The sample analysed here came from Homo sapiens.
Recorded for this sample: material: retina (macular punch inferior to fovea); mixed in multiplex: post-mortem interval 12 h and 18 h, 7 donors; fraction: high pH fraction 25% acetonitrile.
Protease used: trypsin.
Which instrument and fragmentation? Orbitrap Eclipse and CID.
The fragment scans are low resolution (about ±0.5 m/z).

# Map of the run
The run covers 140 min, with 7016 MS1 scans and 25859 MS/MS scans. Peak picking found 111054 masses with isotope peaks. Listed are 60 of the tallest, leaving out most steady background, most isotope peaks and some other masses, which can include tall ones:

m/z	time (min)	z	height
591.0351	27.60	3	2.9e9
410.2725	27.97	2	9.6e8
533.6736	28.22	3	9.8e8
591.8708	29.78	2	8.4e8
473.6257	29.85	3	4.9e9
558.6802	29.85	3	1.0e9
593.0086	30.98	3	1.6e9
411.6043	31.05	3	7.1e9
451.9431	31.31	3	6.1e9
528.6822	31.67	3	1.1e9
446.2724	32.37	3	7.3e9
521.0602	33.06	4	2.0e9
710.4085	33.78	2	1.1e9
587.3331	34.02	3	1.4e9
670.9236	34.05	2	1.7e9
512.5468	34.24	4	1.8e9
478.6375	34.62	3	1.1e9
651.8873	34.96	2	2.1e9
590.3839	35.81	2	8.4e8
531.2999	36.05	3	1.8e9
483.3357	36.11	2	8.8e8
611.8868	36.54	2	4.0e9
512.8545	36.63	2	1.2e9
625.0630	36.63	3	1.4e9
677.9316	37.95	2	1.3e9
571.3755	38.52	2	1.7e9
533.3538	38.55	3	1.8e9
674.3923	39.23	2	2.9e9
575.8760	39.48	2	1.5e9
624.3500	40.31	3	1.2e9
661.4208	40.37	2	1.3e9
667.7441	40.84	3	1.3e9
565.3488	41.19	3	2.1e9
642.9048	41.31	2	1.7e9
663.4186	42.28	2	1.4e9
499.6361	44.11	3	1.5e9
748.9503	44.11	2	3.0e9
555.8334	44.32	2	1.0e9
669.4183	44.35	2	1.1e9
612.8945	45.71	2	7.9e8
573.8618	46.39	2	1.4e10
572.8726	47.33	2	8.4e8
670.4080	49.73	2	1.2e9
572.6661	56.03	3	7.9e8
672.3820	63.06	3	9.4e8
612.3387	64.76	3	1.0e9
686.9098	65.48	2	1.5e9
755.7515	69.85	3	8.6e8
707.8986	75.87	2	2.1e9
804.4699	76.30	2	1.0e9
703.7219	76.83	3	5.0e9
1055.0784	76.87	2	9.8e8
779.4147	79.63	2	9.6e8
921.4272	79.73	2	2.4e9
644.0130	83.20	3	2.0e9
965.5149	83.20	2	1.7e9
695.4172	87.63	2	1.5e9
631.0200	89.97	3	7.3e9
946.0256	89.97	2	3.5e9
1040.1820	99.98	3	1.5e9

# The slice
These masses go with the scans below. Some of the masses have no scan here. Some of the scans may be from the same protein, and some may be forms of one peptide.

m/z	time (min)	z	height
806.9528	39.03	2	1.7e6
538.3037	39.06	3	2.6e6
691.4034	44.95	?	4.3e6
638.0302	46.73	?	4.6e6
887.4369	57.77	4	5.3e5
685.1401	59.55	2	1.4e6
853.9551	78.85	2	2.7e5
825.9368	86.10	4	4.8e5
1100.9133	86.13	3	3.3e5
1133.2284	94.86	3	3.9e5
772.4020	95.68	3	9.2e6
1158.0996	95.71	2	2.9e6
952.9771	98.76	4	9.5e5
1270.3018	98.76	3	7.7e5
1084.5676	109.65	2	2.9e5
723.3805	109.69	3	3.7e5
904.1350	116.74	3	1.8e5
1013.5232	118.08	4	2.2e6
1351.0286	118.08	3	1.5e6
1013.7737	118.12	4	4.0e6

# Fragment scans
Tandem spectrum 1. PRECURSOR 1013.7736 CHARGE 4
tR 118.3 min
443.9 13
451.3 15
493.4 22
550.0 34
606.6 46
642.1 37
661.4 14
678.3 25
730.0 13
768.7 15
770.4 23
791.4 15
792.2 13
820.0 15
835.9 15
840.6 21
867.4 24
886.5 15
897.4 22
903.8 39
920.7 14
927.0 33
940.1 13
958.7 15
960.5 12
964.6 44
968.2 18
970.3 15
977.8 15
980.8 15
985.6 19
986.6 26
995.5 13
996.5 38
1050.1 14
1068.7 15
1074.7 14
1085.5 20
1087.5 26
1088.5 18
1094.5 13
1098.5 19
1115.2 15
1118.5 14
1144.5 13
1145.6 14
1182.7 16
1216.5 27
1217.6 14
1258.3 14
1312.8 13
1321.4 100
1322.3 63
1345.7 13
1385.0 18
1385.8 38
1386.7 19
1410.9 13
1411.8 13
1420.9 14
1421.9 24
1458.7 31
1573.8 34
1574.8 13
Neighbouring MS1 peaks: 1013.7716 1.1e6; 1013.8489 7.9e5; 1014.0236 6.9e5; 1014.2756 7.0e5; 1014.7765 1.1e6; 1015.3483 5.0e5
Ions assigned:
* 678.3 = y5
* 791.4 = y6
* 1087.5 = y19++
* 1144.5 = y20++
* 1321.4 = y24++
* 1420.9 = y26++
* 661.4 = b3
* 886.5 = b6
* 985.6 = b7
* 1098.5 = b8
* 550.0 = b8++
* 606.6 = b9++
* 642.1 = b10++
* 1410.9 = b11
* 1118.5 = b20++
* 1411.8 = b11 M+1
Interpretation: [+304.2071]-VQEPGAVLLAQPGEALAEASGDFISTQYILDC[+57.0215]VER via the M+1 peak
Confidence: probable

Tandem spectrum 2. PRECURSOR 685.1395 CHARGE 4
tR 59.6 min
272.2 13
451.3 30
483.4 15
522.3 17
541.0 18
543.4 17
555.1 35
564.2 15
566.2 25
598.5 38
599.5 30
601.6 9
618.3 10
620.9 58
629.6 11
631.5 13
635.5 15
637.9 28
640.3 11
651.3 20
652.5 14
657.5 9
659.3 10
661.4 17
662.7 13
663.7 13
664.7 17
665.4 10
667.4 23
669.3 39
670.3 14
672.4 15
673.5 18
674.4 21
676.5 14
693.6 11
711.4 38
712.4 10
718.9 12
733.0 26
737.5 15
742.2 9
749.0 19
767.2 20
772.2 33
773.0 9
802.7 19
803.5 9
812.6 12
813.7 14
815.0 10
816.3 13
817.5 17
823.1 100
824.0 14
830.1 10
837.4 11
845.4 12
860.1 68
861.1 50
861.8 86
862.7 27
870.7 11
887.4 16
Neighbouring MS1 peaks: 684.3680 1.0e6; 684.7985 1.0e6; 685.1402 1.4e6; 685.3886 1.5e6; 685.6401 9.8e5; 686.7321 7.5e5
Ions assigned:
* 272.2 = y2
* 674.4 = y5
* 772.2 = y10++
* 737.5 = b1
* 483.4 = b3++
* 541.0 = b4++
* 598.5 = b5++
* 823.1 = b13+++
Interpretation: [+304.2071]-K[+304.2071]LDDDK[+304.2071]PPEIC[+57.0215]LEPR
Confidence: outside chance

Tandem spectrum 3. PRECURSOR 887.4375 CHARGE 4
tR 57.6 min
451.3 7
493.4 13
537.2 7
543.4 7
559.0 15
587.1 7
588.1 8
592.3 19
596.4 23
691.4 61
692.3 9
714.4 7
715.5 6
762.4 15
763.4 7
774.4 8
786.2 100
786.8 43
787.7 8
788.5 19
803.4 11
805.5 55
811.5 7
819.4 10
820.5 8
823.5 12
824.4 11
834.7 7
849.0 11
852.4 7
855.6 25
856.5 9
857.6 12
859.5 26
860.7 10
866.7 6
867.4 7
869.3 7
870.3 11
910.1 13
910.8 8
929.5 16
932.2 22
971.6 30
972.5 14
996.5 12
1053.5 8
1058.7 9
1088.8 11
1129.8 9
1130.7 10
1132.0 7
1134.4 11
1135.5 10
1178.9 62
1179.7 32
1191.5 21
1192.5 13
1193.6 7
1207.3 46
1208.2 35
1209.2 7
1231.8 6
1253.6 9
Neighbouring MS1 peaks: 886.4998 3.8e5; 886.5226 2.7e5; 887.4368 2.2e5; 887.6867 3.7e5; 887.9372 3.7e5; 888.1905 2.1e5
Ions assigned:
* 857.6 = y16++
* 971.6 = y19++
* 1178.9 = y23++
* 786.2 = y23+++
* 1207.3 = y24++
* 805.5 = y24+++
* 537.2 = b2
* 762.4 = b4
* 819.4 = b5
* 1134.4 = b8
* 1191.5 = b9
* 1192.5 = b9 M+1
Interpretation: [+304.2071]-MTPQGPSMGPPGYGGNPSVR[+28.0313]PGLAQSGMDQSR
Confidence: outside chance

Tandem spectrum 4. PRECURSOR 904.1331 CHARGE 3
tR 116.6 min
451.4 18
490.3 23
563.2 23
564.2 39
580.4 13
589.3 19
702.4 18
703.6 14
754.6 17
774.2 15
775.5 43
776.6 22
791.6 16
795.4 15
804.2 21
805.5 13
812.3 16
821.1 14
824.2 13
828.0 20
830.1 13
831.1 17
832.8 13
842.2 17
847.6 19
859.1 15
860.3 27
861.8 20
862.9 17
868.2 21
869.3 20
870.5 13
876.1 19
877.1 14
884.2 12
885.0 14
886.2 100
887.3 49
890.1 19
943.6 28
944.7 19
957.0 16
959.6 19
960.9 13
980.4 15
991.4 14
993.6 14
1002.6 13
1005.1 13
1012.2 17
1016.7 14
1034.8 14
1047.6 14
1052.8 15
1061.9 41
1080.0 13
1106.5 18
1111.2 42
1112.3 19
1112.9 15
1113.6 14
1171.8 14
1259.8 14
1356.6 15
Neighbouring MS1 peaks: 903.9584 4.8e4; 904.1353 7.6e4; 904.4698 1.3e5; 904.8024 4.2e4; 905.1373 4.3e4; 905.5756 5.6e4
Ions assigned:
* 490.3 = y4
* 589.3 = y5
* 702.4 = y6
* 943.6 = y8
* 1113.6 = y10
* 868.2 = y16++
* 775.5 = b4
* 828.0 = b13++
* 1005.1 = b16++
* 1061.9 = b17++
* 1111.2 = b18++
* 959.6 = y18-H2O++ or b6-NH3
* 776.6 = b4 M+1
* 944.7 = y8 M+1
Interpretation: [+304.2071]-ELDLSNNC[+47.9847]LGDAGILQLVESVR
Confidence: outside chance

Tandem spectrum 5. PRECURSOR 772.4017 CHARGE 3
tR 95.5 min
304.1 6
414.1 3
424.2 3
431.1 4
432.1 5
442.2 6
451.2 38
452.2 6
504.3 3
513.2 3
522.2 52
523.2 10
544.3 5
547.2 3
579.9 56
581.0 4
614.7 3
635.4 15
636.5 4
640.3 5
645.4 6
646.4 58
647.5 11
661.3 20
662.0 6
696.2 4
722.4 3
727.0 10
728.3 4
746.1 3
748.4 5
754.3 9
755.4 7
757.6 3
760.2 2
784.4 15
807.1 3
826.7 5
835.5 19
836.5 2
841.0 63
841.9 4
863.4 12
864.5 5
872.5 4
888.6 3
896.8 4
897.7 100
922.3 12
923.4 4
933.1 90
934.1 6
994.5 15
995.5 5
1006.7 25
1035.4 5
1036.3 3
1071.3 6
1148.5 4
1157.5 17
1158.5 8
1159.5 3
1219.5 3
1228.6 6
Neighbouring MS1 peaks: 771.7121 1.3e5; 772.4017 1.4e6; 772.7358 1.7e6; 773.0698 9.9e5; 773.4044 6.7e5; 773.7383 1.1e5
Ions assigned:
* 304.1 = y2
* 451.2 = y3
* 522.2 = y4
* 635.4 = y5
* 748.4 = y6
* 863.4 = y7
* 994.5 = y8
* 1157.5 = y9
* 1228.6 = y10
* 614.7 = y10++
* 722.4 = y12++
* 835.5 = y14++
* 547.2 = b2
* 646.4 = b3
* 872.5 = b5
* 661.3 = b9++
* 727.0 = b10++
* 784.4 = b11++
* 841.0 = b12++
* 897.7 = b13++
* 933.1 = b14++
* 1006.7 = b15++
* 504.3 = y4-H2O
* 452.2 = y3 M+1
* 523.2 = y4 M+1
* 636.5 = y5 M+1
* 647.5 = b3 M+1
* 864.5 = y7 M+1
* 995.5 = y8 M+1
Interpretation: [+304.2071]-ELVPESQAYMDLLAFER
Confidence: secure

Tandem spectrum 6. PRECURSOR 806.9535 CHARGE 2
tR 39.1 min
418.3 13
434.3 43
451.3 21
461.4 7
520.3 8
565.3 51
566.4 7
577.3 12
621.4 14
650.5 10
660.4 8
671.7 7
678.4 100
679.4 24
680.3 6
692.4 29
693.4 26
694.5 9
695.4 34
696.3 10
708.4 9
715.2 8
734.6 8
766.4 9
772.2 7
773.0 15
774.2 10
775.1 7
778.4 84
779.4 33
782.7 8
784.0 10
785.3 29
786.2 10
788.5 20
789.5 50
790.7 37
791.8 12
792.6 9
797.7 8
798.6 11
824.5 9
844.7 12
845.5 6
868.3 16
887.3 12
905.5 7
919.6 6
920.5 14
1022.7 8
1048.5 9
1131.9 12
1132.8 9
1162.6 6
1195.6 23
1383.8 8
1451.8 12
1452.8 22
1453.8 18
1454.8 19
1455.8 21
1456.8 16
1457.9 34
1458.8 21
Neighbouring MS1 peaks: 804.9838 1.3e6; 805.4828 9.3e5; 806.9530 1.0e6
Ions assigned:
* 451.3 = y1
* 565.3 = y2
* 693.4 = y3
* 824.5 = y4
* 1195.6 = y7
* 418.3 = b1
* 660.4 = b3
* 789.5 = b4
* 920.5 = b5
* 1048.5 = b6
* 1162.6 = b7
* 434.3 = y1-NH3
* 566.4 = y2 M+1
* 694.5 = y3 M+1
Interpretation: [+304.2071]-INQEMQNK[+304.2071]
Confidence: secure

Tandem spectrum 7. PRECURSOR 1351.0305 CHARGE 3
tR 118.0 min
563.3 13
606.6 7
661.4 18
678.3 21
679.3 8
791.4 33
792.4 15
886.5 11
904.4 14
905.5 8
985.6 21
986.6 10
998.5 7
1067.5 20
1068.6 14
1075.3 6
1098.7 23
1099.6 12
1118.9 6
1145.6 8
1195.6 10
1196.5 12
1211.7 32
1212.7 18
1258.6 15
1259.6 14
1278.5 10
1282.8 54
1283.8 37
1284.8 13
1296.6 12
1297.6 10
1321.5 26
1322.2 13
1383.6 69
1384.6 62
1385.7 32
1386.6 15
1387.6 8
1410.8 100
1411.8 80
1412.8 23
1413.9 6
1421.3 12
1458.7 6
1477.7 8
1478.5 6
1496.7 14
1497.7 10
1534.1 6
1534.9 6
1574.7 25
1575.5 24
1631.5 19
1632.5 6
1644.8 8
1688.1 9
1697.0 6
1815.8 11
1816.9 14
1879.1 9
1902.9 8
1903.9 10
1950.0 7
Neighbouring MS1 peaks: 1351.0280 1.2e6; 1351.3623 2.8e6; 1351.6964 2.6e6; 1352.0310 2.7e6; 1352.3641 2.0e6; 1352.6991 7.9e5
Ions assigned:
* 563.3 = y4
* 678.3 = y5
* 791.4 = y6
* 904.4 = y7
* 1067.5 = y8
* 1195.6 = y9
* 1296.6 = y10
* 1383.6 = y11
* 1496.7 = y12
* 1815.8 = y15
* 1902.9 = y16
* 1321.5 = y24++
* 1477.7 = y27++
* 1534.1 = y28++
* 661.4 = b3
* 886.5 = b6
* 985.6 = b7
* 1098.7 = b8
* 1211.7 = b9
* 606.6 = b9++
* 1282.8 = b10
* 1410.8 = b11
* 1075.3 = b19++
* 1118.9 = b20++
* 679.3 = y5 M+1
* 792.4 = y6 M+1
* 905.5 = y7 M+1
* 986.6 = b7 M+1
* 1068.6 = y8 M+1
* 1099.6 = b8 M+1
* 1212.7 = b9 M+1
* 1283.8 = b10 M+1
* 1297.6 = y10 M+1
* 1384.6 = y11 M+1
* 1411.8 = b11 M+1
* 1497.7 = y12 M+1
* 1903.9 = y16 M+1
Interpretation: [+304.2071]-VQEPGAVLLAQPGEALAEASGDFISTQYILDC[+57.0215]VER
Confidence: secure

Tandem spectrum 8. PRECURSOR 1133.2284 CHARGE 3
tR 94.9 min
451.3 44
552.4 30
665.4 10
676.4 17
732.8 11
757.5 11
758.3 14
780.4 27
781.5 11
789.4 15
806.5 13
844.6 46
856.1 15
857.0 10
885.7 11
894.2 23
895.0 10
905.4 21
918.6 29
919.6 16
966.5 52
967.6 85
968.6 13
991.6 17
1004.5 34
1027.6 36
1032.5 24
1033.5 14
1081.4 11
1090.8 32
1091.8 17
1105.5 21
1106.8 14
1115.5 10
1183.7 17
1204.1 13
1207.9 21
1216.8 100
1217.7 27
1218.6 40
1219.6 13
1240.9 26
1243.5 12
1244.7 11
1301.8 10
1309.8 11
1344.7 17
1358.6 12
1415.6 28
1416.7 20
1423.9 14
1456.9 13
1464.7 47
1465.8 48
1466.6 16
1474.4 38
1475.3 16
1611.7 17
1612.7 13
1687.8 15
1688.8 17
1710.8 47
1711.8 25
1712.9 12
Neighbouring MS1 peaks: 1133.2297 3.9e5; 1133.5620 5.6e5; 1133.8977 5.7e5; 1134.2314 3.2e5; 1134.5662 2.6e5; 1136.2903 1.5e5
Ions assigned:
* 451.3 = y1
* 552.4 = y2
* 665.4 = y3
* 780.4 = y4
* 966.5 = y6
* 1243.5 = y8
* 1344.7 = y9
* 1415.6 = y10
* 1687.8 = y13
* 844.6 = y13++
* 894.2 = y14++
* 967.6 = y15++
* 1090.8 = y17++
* 1183.7 = y18++
* 1240.9 = y19++
* 676.4 = b3
* 789.4 = b4
* 918.6 = b5
* 1032.5 = b6
* 1218.6 = b7
* 1464.7 = b9
* 1611.7 = b10
* 1710.8 = b11
* 856.1 = b11++
* 1027.6 = b15++
* 1216.8 = b18++
* 1309.8 = b20++
* 1423.9 = b22++
* 1474.4 = b23++
* 781.5 = y4 M+1
* 919.6 = b5 M+1
* 1033.5 = b6 M+1
* 1219.6 = b7 M+1
* 1244.7 = y8 M+1
* 1416.7 = y10 M+1
* 1612.7 = b10 M+1
* 1688.8 = y13 M+1
* 1711.8 = b11 M+1
Interpretation: [+304.2071]-EEILENWN[+0.9840]MFVGSQATNYGEDLTK[+304.2071]
Confidence: uncertain
Other contenders: [+304.2071]-EEILEN[+0.9840]WNMFVGSQATNYGEDLTK[+304.2071], uncertain
Positional isomers that this scan does not fully resolve.

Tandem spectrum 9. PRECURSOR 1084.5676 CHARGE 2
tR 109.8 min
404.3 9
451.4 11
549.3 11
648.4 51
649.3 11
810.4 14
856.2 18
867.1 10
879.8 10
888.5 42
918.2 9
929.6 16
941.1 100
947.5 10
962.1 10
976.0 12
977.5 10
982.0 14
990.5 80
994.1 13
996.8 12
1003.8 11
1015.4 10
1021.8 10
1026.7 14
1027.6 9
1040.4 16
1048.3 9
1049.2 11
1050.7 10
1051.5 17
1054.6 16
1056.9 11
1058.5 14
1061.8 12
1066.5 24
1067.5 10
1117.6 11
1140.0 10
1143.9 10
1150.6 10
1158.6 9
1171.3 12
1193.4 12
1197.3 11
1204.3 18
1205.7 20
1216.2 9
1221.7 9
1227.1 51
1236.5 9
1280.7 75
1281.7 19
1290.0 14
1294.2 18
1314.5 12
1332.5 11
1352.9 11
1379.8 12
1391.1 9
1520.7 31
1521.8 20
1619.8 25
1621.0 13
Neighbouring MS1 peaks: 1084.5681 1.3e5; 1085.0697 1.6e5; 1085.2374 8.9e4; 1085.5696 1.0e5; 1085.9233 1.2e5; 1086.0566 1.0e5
Ions assigned:
* 549.3 = y5
* 888.5 = y8
* 1051.5 = y9
* 1520.7 = y13
* 404.3 = b1
* 648.4 = b3
* 1117.6 = b7
* 1280.7 = b8
* 1619.8 = b11
* 649.3 = b3 M+1
* 1281.7 = b8 M+1
* 1521.8 = y13 M+1
* 1621.0 = b11 M+1
Interpretation: [+304.2071]-VMIPQDEYPEINFVGL
Confidence: probable

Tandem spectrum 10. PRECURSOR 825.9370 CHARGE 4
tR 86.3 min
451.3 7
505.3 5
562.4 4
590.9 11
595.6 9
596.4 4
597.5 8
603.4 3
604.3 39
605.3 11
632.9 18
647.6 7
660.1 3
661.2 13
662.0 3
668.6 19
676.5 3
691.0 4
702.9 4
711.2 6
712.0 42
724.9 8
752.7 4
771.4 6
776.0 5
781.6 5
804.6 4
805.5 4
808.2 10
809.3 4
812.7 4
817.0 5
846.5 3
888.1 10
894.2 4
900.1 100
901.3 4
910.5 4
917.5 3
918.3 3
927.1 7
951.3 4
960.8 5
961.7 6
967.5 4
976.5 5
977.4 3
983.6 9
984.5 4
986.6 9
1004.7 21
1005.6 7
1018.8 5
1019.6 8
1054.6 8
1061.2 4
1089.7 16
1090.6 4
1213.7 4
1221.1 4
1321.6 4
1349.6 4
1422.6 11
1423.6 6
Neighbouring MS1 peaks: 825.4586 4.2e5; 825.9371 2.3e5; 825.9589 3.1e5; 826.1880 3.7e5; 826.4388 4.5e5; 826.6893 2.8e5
Ions assigned:
* 632.9 = y8++
* 668.6 = y9++
* 724.9 = y10++
* 910.5 = y13++
* 1004.7 = y15++
* 1061.2 = y16++
* 1089.7 = y17++
* 900.1 = y21+++
* 505.3 = b2
* 604.3 = b3
* 976.5 = b6
* 590.9 = b8++
* 983.6 = b15++
* 1054.6 = b17++
* 808.2 = y19-H2O+++
* 605.3 = b3 M+1
* 977.4 = b6 M+1
Interpretation: [+304.2071]-TVVPC[+57.0215]DFGLSTEEILAADDK[+304.2071]ELNR
Confidence: secure

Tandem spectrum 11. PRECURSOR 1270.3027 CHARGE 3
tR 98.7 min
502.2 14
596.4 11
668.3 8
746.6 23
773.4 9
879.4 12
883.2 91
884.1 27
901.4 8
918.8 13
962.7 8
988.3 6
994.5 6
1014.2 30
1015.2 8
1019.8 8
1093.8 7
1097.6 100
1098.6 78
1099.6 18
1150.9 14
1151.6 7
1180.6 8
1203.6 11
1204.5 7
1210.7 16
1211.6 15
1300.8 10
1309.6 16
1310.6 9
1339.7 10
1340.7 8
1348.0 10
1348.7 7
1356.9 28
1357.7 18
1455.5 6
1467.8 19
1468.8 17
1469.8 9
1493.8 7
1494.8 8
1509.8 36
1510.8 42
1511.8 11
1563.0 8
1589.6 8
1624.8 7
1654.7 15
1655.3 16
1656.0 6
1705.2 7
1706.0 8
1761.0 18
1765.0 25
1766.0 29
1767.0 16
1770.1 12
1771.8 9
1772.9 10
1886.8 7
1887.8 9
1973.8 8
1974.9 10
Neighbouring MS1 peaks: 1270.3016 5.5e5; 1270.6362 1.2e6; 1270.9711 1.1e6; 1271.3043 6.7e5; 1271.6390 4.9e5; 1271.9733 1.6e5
Ions assigned:
* 502.2 = y4
* 773.4 = y7
* 901.4 = y8
* 1097.6 = y10
* 1210.7 = y11
* 1339.7 = y12
* 1467.8 = y13
* 1765.0 = y16
* 883.2 = y16++
* 918.8 = y17++
* 1019.8 = y19++
* 1150.9 = y21++
* 596.4 = b3
* 879.4 = b6
* 994.5 = b7
* 1180.6 = b8
* 1309.6 = b9
* 1509.8 = b11
* 1624.8 = b12
* 1771.8 = b13
* 1886.8 = b14
* 1973.8 = b15
* 1356.9 = b22++
* 1654.7 = b28++
* 1705.2 = b29++
* 668.3 = y6-H2O
* 1014.2 = b16-H2O++
* 1098.6 = y10 M+1
* 1211.6 = y11 M+1
* 1310.6 = b9 M+1
* 1340.7 = y12 M+1
* 1468.8 = y13 M+1
* 1766.0 = y16 M+1
* 1772.9 = b13 M+1
* 1887.8 = b14 M+1
* 1974.9 = b15 M+1
Interpretation: [+304.2071]-GFSPSVDWETVDFDSAPSIQELPVQSAITEPR
Confidence: secure

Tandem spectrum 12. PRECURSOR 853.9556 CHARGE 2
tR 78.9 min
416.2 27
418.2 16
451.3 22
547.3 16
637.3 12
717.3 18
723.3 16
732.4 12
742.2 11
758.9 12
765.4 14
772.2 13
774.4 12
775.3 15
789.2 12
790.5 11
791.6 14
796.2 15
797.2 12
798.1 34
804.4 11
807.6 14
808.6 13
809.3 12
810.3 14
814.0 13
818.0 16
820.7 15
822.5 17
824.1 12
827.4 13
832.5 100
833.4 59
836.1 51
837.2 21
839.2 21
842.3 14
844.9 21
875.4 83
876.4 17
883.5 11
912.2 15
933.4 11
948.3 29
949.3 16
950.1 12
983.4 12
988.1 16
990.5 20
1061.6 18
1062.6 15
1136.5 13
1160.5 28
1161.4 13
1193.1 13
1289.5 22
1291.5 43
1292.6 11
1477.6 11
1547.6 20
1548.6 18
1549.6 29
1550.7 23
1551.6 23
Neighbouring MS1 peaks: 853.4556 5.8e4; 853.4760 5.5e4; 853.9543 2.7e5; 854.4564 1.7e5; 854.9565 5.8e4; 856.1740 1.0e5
Ions assigned:
* 416.2 = y4
* 774.4 = y7
* 875.4 = y8
* 1160.5 = y11
* 1289.5 = y12
* 418.2 = b1
* 547.3 = b2
* 832.5 = b5
* 933.4 = b6
* 1291.5 = b9
* 804.4 = a5
* 717.3 = y6 or b4
* 990.5 = y9 or b7
* 844.9 = parent-H2O++
* 833.4 = b5 M+1
* 876.4 = y8 M+1
* 1161.4 = y11 M+1
* 1292.6 = b9 M+1
Interpretation: [+304.2071]-LEGLDTGWN[+0.9840]ALGR
Confidence: secure

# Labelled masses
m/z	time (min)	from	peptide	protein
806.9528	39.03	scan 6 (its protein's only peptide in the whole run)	[+304.2071]-INQEMQNK[+304.2071]	BBS7 (rests on one peptide)
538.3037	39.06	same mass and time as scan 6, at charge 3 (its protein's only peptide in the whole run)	[+304.2071]-INQEMQNK[+304.2071]	BBS7 (rests on one peptide)
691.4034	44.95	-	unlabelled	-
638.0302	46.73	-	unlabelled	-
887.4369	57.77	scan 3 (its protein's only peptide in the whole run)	[+304.2071]-MTPQGPSMGPPGYGGNPSVR[+28.0313]PGLAQSGMDQSR (only a guess)	SMARCD1, if the peptide is right (rests on one peptide)
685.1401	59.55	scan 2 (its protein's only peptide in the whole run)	[+304.2071]-K[+304.2071]LDDDK[+304.2071]PPEIC[+57.0215]LEPR (only a guess)	PHF24, if the peptide is right (rests on one peptide)
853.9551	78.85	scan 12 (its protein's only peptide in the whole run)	[+304.2071]-LEGLDTGWN[+0.9840]ALGR	SPTB (rests on one peptide)
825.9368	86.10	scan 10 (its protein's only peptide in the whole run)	[+304.2071]-TVVPC[+57.0215]DFGLSTEEILAADDK[+304.2071]ELNR	KRI1 (rests on one peptide)
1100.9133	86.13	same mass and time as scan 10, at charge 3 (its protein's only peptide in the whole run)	[+304.2071]-TVVPC[+57.0215]DFGLSTEEILAADDK[+304.2071]ELNR	KRI1 (rests on one peptide)
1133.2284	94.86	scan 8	[+304.2071]-EEILENWN[+0.9840]MFVGSQATNYGEDLTK[+304.2071] (site uncertain)	RCN1
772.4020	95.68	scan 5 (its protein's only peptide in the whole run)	[+304.2071]-ELVPESQAYMDLLAFER	SMARCD1 (or a close relative) (rests on one peptide)
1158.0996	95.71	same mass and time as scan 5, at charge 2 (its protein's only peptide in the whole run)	[+304.2071]-ELVPESQAYMDLLAFER	SMARCD1 (or a close relative) (rests on one peptide)
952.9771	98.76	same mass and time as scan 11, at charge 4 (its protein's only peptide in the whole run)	[+304.2071]-GFSPSVDWETVDFDSAPSIQELPVQSAITEPR	SUOX (rests on one peptide)
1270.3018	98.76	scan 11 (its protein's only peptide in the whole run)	[+304.2071]-GFSPSVDWETVDFDSAPSIQELPVQSAITEPR	SUOX (rests on one peptide)
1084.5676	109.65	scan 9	[+304.2071]-VMIPQDEYPEINFVGL	SF1
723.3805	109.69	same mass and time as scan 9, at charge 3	[+304.2071]-VMIPQDEYPEINFVGL	SF1
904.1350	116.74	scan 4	[+304.2071]-ELDLSNNC[+47.9847]LGDAGILQLVESVR (only a guess)	RNH1, if the peptide is right
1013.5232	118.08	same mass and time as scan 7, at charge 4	[+304.2071]-VQEPGAVLLAQPGEALAEASGDFISTQYILDC[+57.0215]VER	TERF2IP
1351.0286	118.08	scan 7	[+304.2071]-VQEPGAVLLAQPGEALAEASGDFISTQYILDC[+57.0215]VER	TERF2IP
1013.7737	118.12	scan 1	[+304.2071]-VQEPGAVLLAQPGEALAEASGDFISTQYILDC[+57.0215]VER via the M+1 peak	TERF2IP